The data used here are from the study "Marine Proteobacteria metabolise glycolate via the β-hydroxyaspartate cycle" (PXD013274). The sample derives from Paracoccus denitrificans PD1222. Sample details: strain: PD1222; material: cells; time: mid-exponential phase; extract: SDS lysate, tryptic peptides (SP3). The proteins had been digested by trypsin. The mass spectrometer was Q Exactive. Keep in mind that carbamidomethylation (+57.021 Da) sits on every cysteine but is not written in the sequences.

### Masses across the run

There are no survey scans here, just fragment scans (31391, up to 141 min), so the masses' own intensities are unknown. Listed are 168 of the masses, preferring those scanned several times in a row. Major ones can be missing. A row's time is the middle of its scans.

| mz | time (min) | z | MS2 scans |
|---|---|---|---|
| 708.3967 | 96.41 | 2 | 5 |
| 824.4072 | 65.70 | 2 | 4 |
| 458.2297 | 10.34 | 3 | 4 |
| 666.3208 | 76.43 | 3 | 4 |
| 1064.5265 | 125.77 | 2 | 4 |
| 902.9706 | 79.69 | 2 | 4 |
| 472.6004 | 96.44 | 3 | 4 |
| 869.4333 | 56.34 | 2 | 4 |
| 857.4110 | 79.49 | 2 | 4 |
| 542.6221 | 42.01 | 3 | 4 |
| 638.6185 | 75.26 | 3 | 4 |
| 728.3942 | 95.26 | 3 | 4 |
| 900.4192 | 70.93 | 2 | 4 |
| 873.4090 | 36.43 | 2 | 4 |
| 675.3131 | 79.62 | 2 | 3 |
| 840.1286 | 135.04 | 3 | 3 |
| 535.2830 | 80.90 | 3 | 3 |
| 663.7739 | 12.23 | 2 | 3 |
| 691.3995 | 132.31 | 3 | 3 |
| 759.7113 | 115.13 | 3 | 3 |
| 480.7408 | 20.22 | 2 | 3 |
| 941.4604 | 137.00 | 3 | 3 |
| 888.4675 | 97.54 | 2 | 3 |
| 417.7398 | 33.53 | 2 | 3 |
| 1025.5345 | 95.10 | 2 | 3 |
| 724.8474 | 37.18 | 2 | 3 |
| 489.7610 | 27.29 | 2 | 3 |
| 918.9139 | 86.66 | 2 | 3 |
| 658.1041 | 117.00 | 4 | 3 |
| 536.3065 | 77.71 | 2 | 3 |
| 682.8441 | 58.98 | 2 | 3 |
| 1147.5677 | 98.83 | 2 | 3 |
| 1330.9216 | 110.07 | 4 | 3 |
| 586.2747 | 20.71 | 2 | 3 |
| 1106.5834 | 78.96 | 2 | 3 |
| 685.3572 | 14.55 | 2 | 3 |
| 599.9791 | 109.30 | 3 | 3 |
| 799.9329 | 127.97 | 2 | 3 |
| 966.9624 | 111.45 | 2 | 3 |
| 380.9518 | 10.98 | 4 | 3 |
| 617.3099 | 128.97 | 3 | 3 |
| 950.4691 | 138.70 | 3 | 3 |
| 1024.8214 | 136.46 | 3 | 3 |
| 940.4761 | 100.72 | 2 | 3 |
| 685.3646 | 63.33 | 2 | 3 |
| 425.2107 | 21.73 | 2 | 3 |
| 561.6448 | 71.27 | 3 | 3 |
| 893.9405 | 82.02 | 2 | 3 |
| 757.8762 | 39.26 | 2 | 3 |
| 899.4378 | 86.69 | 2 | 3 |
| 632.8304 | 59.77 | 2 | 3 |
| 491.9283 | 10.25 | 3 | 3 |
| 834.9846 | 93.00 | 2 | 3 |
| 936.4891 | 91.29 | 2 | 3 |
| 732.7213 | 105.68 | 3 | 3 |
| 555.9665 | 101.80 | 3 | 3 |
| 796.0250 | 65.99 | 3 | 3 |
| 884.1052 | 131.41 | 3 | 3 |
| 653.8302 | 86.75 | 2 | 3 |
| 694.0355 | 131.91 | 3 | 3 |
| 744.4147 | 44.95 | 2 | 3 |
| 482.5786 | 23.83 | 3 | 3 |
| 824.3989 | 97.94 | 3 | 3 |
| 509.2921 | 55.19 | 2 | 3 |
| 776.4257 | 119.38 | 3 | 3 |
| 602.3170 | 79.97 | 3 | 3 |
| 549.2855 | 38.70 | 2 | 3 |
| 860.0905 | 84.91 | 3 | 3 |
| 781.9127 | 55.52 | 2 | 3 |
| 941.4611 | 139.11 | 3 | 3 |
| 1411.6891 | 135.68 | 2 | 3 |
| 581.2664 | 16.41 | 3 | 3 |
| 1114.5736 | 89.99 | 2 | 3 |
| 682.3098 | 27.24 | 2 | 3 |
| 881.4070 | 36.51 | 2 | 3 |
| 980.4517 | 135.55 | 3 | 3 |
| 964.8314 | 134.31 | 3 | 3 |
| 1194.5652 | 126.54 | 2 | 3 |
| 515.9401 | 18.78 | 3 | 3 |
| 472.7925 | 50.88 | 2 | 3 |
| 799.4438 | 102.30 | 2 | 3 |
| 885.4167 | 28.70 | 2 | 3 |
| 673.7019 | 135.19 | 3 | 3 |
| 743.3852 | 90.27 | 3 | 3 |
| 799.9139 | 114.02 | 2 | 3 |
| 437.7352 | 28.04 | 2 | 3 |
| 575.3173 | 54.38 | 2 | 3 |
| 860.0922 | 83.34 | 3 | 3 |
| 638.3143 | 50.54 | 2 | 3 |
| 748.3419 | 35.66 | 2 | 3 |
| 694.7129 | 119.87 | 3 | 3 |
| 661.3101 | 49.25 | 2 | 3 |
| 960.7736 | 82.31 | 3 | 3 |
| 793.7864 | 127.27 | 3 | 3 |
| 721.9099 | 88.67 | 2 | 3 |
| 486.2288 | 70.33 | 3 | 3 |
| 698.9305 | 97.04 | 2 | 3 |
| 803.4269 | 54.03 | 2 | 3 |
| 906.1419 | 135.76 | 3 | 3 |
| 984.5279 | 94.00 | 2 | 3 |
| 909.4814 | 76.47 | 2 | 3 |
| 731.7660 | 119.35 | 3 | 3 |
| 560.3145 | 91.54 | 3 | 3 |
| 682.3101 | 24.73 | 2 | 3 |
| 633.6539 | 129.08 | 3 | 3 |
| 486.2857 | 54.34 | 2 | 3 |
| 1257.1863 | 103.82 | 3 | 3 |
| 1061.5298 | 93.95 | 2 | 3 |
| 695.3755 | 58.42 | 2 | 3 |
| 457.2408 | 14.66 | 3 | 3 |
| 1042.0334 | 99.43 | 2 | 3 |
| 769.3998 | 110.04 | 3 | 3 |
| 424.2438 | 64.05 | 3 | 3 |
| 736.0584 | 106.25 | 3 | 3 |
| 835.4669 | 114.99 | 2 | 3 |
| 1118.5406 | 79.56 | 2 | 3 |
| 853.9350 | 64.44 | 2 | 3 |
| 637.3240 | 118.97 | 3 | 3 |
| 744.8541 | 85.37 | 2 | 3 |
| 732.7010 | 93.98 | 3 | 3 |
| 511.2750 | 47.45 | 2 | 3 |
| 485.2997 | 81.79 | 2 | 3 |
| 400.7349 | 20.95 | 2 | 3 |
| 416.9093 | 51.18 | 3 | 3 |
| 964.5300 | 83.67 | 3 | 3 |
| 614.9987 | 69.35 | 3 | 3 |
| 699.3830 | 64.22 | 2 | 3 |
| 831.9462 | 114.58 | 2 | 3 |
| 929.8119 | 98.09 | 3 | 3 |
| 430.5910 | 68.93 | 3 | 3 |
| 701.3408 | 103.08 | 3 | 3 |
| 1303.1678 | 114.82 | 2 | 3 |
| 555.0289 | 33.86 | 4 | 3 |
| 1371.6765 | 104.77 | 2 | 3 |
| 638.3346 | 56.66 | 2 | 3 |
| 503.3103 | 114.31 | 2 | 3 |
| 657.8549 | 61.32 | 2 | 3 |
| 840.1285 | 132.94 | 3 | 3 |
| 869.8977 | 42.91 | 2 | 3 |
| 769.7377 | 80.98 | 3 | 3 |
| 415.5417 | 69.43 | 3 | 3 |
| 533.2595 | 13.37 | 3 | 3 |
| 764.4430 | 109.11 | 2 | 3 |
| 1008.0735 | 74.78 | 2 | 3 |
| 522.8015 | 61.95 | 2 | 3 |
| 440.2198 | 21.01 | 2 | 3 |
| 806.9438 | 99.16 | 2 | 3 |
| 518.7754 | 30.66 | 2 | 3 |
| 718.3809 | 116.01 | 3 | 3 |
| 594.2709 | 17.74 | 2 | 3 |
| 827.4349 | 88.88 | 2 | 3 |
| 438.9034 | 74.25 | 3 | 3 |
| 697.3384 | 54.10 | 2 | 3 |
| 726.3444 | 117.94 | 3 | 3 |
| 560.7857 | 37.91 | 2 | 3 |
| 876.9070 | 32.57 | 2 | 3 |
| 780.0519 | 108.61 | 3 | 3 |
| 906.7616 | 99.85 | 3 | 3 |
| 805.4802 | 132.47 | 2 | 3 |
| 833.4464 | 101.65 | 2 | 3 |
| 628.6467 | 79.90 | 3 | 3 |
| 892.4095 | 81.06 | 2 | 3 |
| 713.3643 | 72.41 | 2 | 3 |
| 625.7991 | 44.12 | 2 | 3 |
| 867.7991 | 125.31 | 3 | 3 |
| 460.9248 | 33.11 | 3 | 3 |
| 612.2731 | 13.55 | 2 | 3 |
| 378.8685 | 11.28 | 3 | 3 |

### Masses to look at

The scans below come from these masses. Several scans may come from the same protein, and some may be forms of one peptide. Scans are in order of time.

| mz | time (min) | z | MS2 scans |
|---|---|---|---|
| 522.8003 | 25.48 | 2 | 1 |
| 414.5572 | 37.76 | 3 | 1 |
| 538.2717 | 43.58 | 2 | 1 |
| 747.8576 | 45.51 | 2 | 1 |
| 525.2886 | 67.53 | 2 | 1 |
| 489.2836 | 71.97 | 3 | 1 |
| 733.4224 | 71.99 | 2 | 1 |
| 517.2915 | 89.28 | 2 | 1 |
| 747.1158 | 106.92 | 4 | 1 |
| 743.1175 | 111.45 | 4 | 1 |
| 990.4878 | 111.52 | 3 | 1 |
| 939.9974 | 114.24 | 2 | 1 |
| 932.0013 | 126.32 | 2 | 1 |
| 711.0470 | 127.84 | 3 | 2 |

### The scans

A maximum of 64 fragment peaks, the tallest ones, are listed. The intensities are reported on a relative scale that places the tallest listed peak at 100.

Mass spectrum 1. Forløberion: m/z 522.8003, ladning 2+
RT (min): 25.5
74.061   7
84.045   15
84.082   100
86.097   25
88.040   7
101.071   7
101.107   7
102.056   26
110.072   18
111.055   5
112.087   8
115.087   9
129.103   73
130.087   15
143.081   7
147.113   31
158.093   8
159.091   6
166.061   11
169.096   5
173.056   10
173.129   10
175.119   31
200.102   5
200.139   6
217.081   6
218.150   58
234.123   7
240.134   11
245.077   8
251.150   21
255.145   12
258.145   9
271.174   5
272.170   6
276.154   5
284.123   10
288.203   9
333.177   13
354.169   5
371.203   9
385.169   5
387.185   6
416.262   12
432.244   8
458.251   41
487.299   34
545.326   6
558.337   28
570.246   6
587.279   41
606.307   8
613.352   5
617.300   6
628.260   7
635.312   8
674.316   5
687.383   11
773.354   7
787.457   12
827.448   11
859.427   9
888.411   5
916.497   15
Putative peptide: KEELLVDAK
Match confidence: firm
Lower-ranked matches: none
Source protein: Transcription termination factor Rho (rho, A1AXX5)
Labelled peaks:
* 84.045 = immonium E-H2O
* 84.082 = immonium K-NH3
* 86.097 = immonium L/I
* 88.040 = immonium D
* 101.107 = a1+
* 102.056 = immonium E
* 129.103 = y1-H2O+
* 130.087 = y1-NH3+
* 147.113 = y1+
* 200.139 = y2-H2O+
* 218.150 = y2+
* 240.134 = b2-H2O+
* 258.145 = b2+
* 333.177 = y3+
* 387.185 = b3+
* 432.244 = y4+
* 545.326 = y5+
* 613.352 = b5+
* 787.457 = y7+
* 827.448 = b7+
* 916.497 = y8+

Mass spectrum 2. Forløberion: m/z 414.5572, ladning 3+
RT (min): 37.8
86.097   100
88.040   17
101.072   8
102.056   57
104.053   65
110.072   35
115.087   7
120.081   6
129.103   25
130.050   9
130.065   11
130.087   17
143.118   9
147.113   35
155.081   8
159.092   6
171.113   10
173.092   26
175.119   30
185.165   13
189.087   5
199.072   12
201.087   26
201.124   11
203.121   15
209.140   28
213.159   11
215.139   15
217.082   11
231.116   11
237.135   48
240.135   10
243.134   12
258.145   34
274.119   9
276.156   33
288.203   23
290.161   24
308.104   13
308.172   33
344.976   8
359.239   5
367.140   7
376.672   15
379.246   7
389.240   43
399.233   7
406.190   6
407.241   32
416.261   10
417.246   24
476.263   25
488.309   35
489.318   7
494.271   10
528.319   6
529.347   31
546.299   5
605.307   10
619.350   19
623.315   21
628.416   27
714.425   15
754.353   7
Putative peptide: HVAVSEMVIEK
Match confidence: firm
Lower-ranked matches: none
Source protein: Transcription termination factor Rho (rho, A1AXX5)
Labelled peaks:
* 86.097 = immonium L/I
* 102.056 = immonium E
* 104.053 = immonium M
* 110.072 = immonium H
* 129.103 = y1-H2O+
* 130.087 = y1-NH3+
* 143.118 = int. VA-CO
* 147.113 = y1+
* 171.113 = int. VA
* 185.165 = int. VI-CO
* 189.087 = int. SE-CO
* 199.072 = int. SE-H2O
* 203.121 = int. MV-CO
* 209.140 = a2+
* 213.159 = int. VI
* 215.139 = int. IE-CO
* 217.082 = int. SE
* 231.116 = int. MV
* 237.135 = b2+
* 243.134 = int. IE
* 258.145 = y2-H2O+
* 276.156 = y2+
* 290.161 = b3-H2O+
* 308.172 = b3+
* 379.246 = a4+
* 389.240 = y3+
* 407.241 = b4+
* 476.263 = b5-H2O+
* 488.309 = y4+
* 494.271 = b5+
* 605.307 = b6-H2O+
* 619.350 = y5+
* 623.315 = b6+
* 754.353 = b7+

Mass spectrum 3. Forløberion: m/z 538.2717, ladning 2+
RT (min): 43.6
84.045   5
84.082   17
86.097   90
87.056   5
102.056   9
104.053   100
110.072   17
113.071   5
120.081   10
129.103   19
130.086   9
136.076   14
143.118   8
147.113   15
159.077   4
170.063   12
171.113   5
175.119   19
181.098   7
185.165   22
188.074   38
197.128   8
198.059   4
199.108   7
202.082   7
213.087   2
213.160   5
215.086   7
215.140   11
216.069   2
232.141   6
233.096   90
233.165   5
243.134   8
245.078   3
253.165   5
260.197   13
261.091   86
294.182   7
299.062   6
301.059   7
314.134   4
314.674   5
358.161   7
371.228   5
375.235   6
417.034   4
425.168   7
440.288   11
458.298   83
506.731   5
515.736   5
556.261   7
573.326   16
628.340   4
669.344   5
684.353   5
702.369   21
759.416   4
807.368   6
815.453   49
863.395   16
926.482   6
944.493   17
Putative peptide: MEIEDPTIK
Match confidence: firm
Lower-ranked matches: none
Source protein: Transcription termination factor Rho (rho, A1AXX5)
Labelled peaks:
* 84.045 = immonium E-H2O
* 84.082 = immonium K-NH3
* 86.097 = immonium L/I
* 102.056 = immonium E
* 104.053 = immonium M
* 129.103 = y1-H2O+
* 130.086 = y1-NH3+
* 147.113 = y1+
* 171.113 = int. PT-CO
* 181.098 = int. PT-H2O
* 197.128 = int. TI-H2O
* 199.108 = int. PT
* 213.087 = int. DP
* 215.140 = int. TI
* 233.096 = a2+
* 243.134 = int. EI
* 245.078 = int. ED
* 260.197 = y2+
* 261.091 = b2+
* 314.134 = int. DPT
* 358.161 = int. IED
* 440.288 = y4-H2O+
* 458.298 = y4+
* 573.326 = y5+
* 684.353 = y6-H2O+
* 702.369 = y6+
* 815.453 = y7+
* 926.482 = y8-H2O+
* 944.493 = y8+

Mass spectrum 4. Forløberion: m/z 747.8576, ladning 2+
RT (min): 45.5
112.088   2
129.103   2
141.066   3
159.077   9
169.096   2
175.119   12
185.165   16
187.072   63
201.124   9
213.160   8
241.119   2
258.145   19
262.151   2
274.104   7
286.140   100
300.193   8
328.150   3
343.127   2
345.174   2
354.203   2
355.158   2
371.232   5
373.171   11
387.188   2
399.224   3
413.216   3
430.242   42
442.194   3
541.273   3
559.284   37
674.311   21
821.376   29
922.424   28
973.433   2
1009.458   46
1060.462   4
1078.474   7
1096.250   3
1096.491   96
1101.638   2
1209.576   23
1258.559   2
Putative peptide: GEVISSTFDEPASR
Match confidence: firm
Lower-ranked matches: none
Source protein: Transcription termination factor Rho (rho, A1AXX5)
Labelled peaks:
* 112.088 = immonium R-NH3
* 159.077 = a2+
* 169.096 = int. PA
* 175.119 = y1+
* 185.165 = int. VI-CO
* 187.072 = b2+
* 201.124 = int. IS
* 213.160 = int. VI
* 258.145 = a3+
* 262.151 = y2+
* 286.140 = b3+
* 300.193 = int. VIS
* 371.232 = a4+
* 399.224 = b4+
* 413.216 = y4-NH3+
* 430.242 = y4+
* 541.273 = y5-H2O+
* 559.284 = y5+
* 674.311 = y6+
* 821.376 = y7+
* 922.424 = y8+
* 1009.458 = y9+
* 1078.474 = y10-H2O+
* 1096.491 = y10+
* 1209.576 = y11+

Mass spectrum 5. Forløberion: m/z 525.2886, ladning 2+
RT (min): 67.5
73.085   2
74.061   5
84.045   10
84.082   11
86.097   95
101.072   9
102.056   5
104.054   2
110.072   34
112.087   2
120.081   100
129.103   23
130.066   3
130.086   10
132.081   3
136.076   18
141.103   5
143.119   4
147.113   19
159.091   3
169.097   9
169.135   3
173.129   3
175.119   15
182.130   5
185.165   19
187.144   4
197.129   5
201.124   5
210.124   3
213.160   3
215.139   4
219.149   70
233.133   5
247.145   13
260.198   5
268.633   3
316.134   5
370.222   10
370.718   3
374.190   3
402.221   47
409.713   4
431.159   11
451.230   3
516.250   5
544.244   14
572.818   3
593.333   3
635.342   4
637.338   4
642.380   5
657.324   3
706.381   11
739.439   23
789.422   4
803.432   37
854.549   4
Putative peptide: VFPAM(ox)DILK
Match confidence: firm
Lower-ranked matches: none
Source protein: Transcription termination factor Rho (rho, A1AXX5)
Labelled peaks:
* 84.082 = immonium K-NH3
* 86.097 = immonium L/I
* 104.054 = immonium M
* 120.081 = immonium F
* 129.103 = y1-H2O+
* 130.086 = y1-NH3+
* 141.103 = int. PA-CO
* 147.113 = y1+
* 169.097 = int. PA
* 219.149 = a2+
* 247.145 = b2+
* 260.198 = y2+
* 316.134 = int. PAM(ox)
* 370.222 = y7-CH4SO++
* 402.221 = y7++
* 431.159 = int. PAM(ox)D
* 544.244 = int. PAM(ox)DI
* 635.342 = y5+
* 642.380 = y6-CH4SO+
* 657.324 = int. PAM(ox)DIL
* 706.381 = y6+
* 739.439 = y7-CH4SO+
* 803.432 = y7+

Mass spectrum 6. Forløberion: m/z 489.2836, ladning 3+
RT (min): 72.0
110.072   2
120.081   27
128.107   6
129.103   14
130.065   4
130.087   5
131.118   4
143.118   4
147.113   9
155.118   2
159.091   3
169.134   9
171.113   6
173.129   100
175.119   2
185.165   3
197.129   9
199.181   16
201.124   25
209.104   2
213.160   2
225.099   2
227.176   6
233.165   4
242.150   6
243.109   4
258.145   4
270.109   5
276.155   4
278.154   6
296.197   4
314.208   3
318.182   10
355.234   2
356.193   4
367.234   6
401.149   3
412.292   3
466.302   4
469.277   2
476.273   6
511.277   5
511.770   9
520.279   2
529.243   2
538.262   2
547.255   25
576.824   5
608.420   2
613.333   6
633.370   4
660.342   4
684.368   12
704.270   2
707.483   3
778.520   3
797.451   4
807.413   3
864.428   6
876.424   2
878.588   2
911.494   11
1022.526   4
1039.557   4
Putative peptide: TVLLQNIAHSIEK
Match confidence: firm
Lower-ranked matches: none
Source protein: Transcription termination factor Rho (rho, A1AXX5)
Labelled peaks:
* 110.072 = immonium H
* 129.103 = y1-H2O+
* 130.087 = y1-NH3+
* 147.113 = y1+
* 173.129 = a2+
* 185.165 = int. VL-CO
* 199.181 = int. LL-CO
* 201.124 = b2+
* 209.104 = int. AH
* 213.160 = int. VL
* 225.099 = int. HS
* 227.176 = int. LL
* 242.150 = int. LQ
* 243.109 = int. QN
* 258.145 = y2-H2O+
* 276.155 = y2+
* 296.197 = b3-H2O+
* 314.208 = b3+
* 355.234 = int. LLQ
* 356.193 = int. LQN
* 469.277 = int. LLQN
* 476.273 = y4+
* 511.277 = y9-H2O++
* 511.770 = y9-NH3++
* 520.279 = y9++
* 576.824 = y10++
* 613.333 = y5+
* 633.370 = y11++
* 684.368 = y6+
* 797.451 = y7+
* 911.494 = y8+
* 1022.526 = y9-NH3+
* 1039.557 = y9+

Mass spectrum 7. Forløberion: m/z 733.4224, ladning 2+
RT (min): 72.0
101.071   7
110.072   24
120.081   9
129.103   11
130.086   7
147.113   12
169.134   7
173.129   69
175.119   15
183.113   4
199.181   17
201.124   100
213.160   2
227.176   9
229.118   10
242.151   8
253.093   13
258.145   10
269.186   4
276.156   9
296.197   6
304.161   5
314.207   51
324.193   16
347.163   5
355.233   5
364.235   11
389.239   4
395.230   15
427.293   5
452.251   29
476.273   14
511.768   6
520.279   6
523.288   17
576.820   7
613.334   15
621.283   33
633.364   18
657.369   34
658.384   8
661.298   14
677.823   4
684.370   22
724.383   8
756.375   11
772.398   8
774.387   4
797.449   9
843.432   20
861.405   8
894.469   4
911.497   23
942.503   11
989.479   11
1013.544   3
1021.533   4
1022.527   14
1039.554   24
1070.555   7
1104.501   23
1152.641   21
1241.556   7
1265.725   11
The same neutral mass as scan 6, at another charge and at about the same time. Recurring here: scan 6's y5+, y6+, y7+, y8+, y9+, y9++, y10++ and y11++.
Putative peptide: TVLLQNIAHSIEK
Match confidence: firm
Lower-ranked matches: none
Source protein: Transcription termination factor Rho (rho, A1AXX5)
Labelled peaks:
* 101.071 = immonium Q
* 110.072 = immonium H
* 129.103 = y1-H2O+
* 130.086 = y1-NH3+
* 147.113 = y1+
* 173.129 = a2+
* 183.113 = b2-H2O+
* 199.181 = int. LL-CO
* 201.124 = b2+
* 213.160 = int. VL
* 227.176 = int. LL
* 242.151 = int. LQ
* 258.145 = y2-H2O+
* 276.156 = y2+
* 296.197 = b3-H2O+
* 314.207 = b3+
* 355.233 = int. LLQ
* 389.239 = y3+
* 427.293 = b4+
* 476.273 = y4+
* 511.768 = y9-NH3++
* 520.279 = y9++
* 576.820 = y10++
* 613.334 = y5+
* 633.364 = y11++
* 684.370 = y6+
* 797.449 = y7+
* 894.469 = y8-NH3+
* 911.497 = y8+
* 1021.533 = y9-H2O+
* 1022.527 = y9-NH3+
* 1039.554 = y9+
* 1152.641 = y10+
* 1265.725 = y11+

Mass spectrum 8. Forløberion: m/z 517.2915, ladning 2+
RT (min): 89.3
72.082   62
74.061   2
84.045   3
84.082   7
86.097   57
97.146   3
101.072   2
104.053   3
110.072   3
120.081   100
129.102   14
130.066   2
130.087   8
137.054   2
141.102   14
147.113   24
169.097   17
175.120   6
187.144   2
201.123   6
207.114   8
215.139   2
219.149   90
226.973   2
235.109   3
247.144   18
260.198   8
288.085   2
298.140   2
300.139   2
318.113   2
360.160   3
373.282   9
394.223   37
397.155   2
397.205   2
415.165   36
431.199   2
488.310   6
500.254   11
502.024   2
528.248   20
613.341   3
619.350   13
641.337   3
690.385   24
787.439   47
Relative to scan 5, this peptide measures about 15.99 Da lighter. The peaks in common include scan 5's b2+, y1+ and y2+. Shifted by that mass, divided by the ion's charge: that scan's y5+ to 619.350, y6+ to 690.385, y7+ to 787.439, y7++ to 394.223.
Putative peptide: VFPAMDILK
Match confidence: firm
Lower-ranked matches: none
Source protein: Transcription termination factor Rho (rho, A1AXX5)
Labelled peaks:
* 72.082 = immonium V
* 84.082 = immonium K-NH3
* 86.097 = immonium L/I
* 104.053 = immonium M
* 120.081 = immonium F
* 129.102 = y1-H2O+
* 130.087 = y1-NH3+
* 141.102 = int. PA-CO
* 147.113 = y1+
* 169.097 = int. PA
* 219.149 = a2+
* 247.144 = b2+
* 260.198 = y2+
* 300.139 = int. PAM
* 318.113 = int. AMD
* 360.160 = int. MDI
* 373.282 = y3+
* 394.223 = y7++
* 415.165 = int. PAMD
* 431.199 = int. AMDI
* 488.310 = y4+
* 528.248 = int. PAMDI
* 619.350 = y5+
* 641.337 = int. PAMDIL
* 690.385 = y6+
* 787.439 = y7+

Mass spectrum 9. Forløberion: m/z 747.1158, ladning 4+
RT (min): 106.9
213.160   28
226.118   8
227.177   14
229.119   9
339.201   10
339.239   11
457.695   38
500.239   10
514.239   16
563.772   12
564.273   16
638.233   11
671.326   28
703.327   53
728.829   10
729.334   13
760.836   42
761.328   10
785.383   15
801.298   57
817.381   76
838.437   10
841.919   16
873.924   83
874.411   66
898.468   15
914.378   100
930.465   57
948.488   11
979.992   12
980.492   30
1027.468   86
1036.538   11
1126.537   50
Putative peptide: NHPECYLIVLLIDERPEEVTDM(ox)QR
Match confidence: good
Lower-ranked matches: none
Source protein: Transcription termination factor Rho (rho, A1AXX5)
Labelled peaks:
* 213.160 = int. IV
* 227.177 = int. LI
* 229.119 = int. ID
* 457.695 = b7++
* 514.239 = b8++
* 563.772 = b9++
* 564.273 = b9++ 13C
* 638.233 = b5+
* 671.326 = y11-CH4SO++
* 703.327 = y11++
* 760.836 = y12++
* 785.383 = y13-CH4SO++
* 801.298 = b6+
* 817.381 = y13++
* 841.919 = y14-CH4SO++
* 873.924 = y14++
* 898.468 = y15-CH4SO++
* 914.378 = b7+
* 930.465 = y15++
* 979.992 = y16++
* 1027.468 = b8+
* 1036.538 = y17++
* 1126.537 = b9+

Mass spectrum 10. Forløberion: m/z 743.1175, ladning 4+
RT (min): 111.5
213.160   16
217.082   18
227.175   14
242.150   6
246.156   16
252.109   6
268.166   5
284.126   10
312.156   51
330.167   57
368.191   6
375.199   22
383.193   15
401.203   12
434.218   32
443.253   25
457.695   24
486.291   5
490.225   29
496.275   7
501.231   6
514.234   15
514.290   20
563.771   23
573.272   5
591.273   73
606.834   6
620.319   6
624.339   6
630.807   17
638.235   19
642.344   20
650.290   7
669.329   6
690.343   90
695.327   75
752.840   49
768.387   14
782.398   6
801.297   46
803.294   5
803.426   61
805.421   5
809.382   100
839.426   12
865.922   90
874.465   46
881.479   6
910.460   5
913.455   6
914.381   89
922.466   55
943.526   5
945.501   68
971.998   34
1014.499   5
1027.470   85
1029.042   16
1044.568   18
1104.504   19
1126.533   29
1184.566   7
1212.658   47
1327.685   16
Against scan 9, the neutral mass is about 15.99 Da lighter. The peaks in common include that scan's b5+, b6+, b7+, b7++, b8+, b8++, b9+ and b9++. Moved by the same mass, divided by the ion's charge: that scan's y11++ to 695.327, y12++ to 752.840, y13++ to 809.382, y14++ to 865.922, y15++ to 922.466.
Putative peptide: NHPECYLIVLLIDERPEEVTDMQR
Match confidence: firm
Lower-ranked matches: none
Source protein: Transcription termination factor Rho (rho, A1AXX5)
Labelled peaks:
* 213.160 = int. IV
* 217.082 = int. TD
* 227.175 = int. LI
* 252.109 = b2+
* 312.156 = int. EVT-H2O
* 330.167 = int. EVT
* 434.218 = y3+
* 457.695 = b7++
* 514.234 = b8++
* 563.771 = b9++
* 620.319 = b10++
* 630.807 = y10++
* 638.235 = b5+
* 650.290 = y5+
* 695.327 = y11++
* 752.840 = y12++
* 782.398 = b13-NH3++
* 801.297 = b6+
* 809.382 = y13++
* 865.922 = y14++
* 913.455 = y15-H2O++
* 914.381 = b7+
* 922.466 = y15++
* 971.998 = y16++
* 1027.470 = b8+
* 1104.504 = y9+
* 1126.533 = b9+

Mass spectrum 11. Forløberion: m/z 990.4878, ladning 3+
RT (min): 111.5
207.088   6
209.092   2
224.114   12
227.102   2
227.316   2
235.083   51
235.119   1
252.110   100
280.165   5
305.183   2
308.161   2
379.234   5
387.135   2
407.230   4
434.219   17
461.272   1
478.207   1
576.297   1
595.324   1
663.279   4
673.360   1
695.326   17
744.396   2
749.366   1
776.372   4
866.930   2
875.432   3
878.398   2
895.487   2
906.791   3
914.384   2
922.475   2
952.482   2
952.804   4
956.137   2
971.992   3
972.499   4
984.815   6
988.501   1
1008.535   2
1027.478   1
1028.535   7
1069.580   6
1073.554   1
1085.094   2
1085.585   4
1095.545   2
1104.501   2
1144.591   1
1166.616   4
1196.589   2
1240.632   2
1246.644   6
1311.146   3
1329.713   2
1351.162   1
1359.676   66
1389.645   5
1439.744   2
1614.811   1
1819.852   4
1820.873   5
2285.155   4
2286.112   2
The same neutral mass as scan 10, in a different charge state and at about the same time. Shared peaks include scan 10's b2+, b7+, b8+, y3+, y9+, y11++, y15++ and y16++.
Putative peptide: NHPECYLIVLLIDERPEEVTDMQR
Match confidence: firm
Lower-ranked matches: none
Source protein: Transcription termination factor Rho (rho, A1AXX5)
Labelled peaks:
* 209.092 = int. PE-H2O
* 224.114 = a2+
* 227.102 = int. PE
* 235.083 = b2-NH3+
* 235.119 = int. HP
* 252.110 = b2+
* 387.135 = int. PEC
* 434.219 = y3+
* 478.207 = b4+
* 663.279 = int. PECYL
* 695.326 = y11++
* 749.366 = y6+
* 878.398 = y7+
* 906.791 = y22+++
* 914.384 = b7+
* 922.475 = y15++
* 971.992 = y16++
* 972.499 = y16++ 13C
* 984.815 = precursor-NH3+++
* 1027.478 = b8+
* 1028.535 = y17++
* 1085.094 = y18++
* 1104.501 = y9+
* 1166.616 = y19++
* 1246.644 = y20++
* 1311.146 = y21++
* 1351.162 = y22-NH3++
* 1359.676 = y22++
* 1389.645 = y11+

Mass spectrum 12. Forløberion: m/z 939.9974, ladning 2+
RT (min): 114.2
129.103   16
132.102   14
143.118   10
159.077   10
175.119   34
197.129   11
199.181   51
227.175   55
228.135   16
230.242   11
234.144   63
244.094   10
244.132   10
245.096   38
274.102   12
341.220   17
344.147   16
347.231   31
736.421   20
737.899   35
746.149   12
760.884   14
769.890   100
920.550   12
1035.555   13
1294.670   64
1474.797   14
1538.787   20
Putative peptide: ILNPM(ox)GTTDAIEFLISK
Match confidence: firm
Lower-ranked matches: none
Source protein: Transcription termination factor Rho (rho, A1AXX5)
Labelled peaks:
* 129.103 = y1-H2O+
* 159.077 = int. GT
* 199.181 = a2+
* 227.175 = b2+
* 228.135 = int. LN
* 234.144 = y2+
* 245.096 = int. PM(ox)
* 341.220 = b3+
* 347.231 = y3+
* 736.421 = y6+
* 760.884 = y14-H2O++
* 769.890 = y14++
* 920.550 = y8+
* 1035.555 = y9+
* 1294.670 = y12+
* 1538.787 = y14+

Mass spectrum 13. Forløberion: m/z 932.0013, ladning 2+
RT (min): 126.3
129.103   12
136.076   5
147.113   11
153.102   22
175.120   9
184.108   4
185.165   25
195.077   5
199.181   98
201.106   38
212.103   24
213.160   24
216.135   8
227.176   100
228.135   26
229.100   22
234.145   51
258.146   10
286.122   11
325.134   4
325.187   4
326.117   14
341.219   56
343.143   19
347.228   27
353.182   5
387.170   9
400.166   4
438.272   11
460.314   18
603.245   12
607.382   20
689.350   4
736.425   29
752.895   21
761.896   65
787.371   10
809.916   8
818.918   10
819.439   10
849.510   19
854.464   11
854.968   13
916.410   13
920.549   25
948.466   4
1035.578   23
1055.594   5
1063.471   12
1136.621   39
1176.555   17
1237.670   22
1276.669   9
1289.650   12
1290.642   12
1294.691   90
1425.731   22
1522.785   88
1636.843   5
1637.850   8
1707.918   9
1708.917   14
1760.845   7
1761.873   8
Against scan 12, this peptide measures about 15.99 Da lighter. Recurring here: that scan's b2+, b3+, y2+, y3+, y6+, y8+, y9+ and y12+. Shifted by that mass, divided by the ion's charge: that scan's y14+ to 1522.785, y14++ to 761.896.
Putative peptide: ILNPMGTTDAIEFLISK
Match confidence: firm
Lower-ranked matches: none
Source protein: Transcription termination factor Rho (rho, A1AXX5)
Labelled peaks:
* 129.103 = y1-H2O+
* 147.113 = y1+
* 184.108 = int. NP-CO
* 199.181 = a2+
* 201.106 = int. PM-CO
* 212.103 = int. NP
* 216.135 = y2-H2O+
* 227.176 = b2+
* 228.135 = int. LN
* 229.100 = int. PM
* 234.145 = y2+
* 286.122 = int. PMG
* 325.187 = int. LNP
* 341.219 = b3+
* 343.143 = int. NPM
* 347.228 = y3+
* 387.170 = int. PMGT
* 400.166 = int. NPMG
* 438.272 = b4+
* 460.314 = y4+
* 603.245 = int. PMGTTD
* 607.382 = y5+
* 736.425 = y6+
* 752.895 = y14-H2O++
* 761.896 = y14++
* 809.916 = y15-H2O++
* 818.918 = y15++
* 849.510 = y7+
* 920.549 = y8+
* 1035.578 = y9+
* 1136.621 = y10+
* 1237.670 = y11+
* 1276.669 = y12-H2O+
* 1294.691 = y12+
* 1425.731 = y13+
* 1522.785 = y14+

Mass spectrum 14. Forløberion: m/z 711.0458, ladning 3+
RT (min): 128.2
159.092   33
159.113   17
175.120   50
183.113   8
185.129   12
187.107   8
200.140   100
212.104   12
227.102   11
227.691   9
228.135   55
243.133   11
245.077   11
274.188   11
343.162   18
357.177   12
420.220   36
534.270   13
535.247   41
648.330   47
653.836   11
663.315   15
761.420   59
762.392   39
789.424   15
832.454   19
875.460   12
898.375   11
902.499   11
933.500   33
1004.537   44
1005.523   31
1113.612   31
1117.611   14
Putative peptide: NIEEGGSLTIIATALIDTGSR
Match confidence: firm
Lower-ranked matches: none
Source protein: Transcription termination factor Rho (rho, A1AXX5)
Labelled peaks:
* 175.120 = y1+
* 185.129 = int. IA
* 200.140 = a2+
* 228.135 = b2+
* 243.133 = int. IE
* 357.177 = b3+
* 420.220 = y4+
* 535.247 = y5+
* 648.330 = y6+
* 761.420 = y7+
* 832.454 = y8+
* 933.500 = y9+
* 1004.537 = y10+
* 1117.611 = y11+

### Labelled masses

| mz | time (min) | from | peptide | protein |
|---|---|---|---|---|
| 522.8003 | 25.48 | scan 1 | KEELLVDAK | rho |
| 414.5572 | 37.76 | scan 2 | HVAVSEMVIEK | rho |
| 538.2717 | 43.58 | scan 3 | MEIEDPTIK | rho |
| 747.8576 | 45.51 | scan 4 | GEVISSTFDEPASR | rho |
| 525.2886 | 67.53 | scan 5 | VFPAM(ox)DILK | rho |
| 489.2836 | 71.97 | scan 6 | TVLLQNIAHSIEK | rho |
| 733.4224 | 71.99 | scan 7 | TVLLQNIAHSIEK | rho |
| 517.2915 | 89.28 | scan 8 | VFPAMDILK | rho |
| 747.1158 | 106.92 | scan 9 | NHPECYLIVLLIDERPEEVTDM(ox)QR | rho |
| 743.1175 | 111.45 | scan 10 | NHPECYLIVLLIDERPEEVTDMQR | rho |
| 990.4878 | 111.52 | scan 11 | NHPECYLIVLLIDERPEEVTDMQR | rho |
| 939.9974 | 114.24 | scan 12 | ILNPM(ox)GTTDAIEFLISK | rho |
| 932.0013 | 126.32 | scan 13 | ILNPMGTTDAIEFLISK | rho |
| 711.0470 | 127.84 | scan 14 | NIEEGGSLTIIATALIDTGSR | rho |

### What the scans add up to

- Scans 1, 2, 3, 4, 5, 6, 7, 8, 9, 10, 11, 12, 13 and 14: 9 peptides of Transcription termination factor Rho (rho, A1AXX5). These scans cover residues 163-171, 201-237, 241-265, 322-342, 370-378, 383-391 and 402-418 of its 434 residues.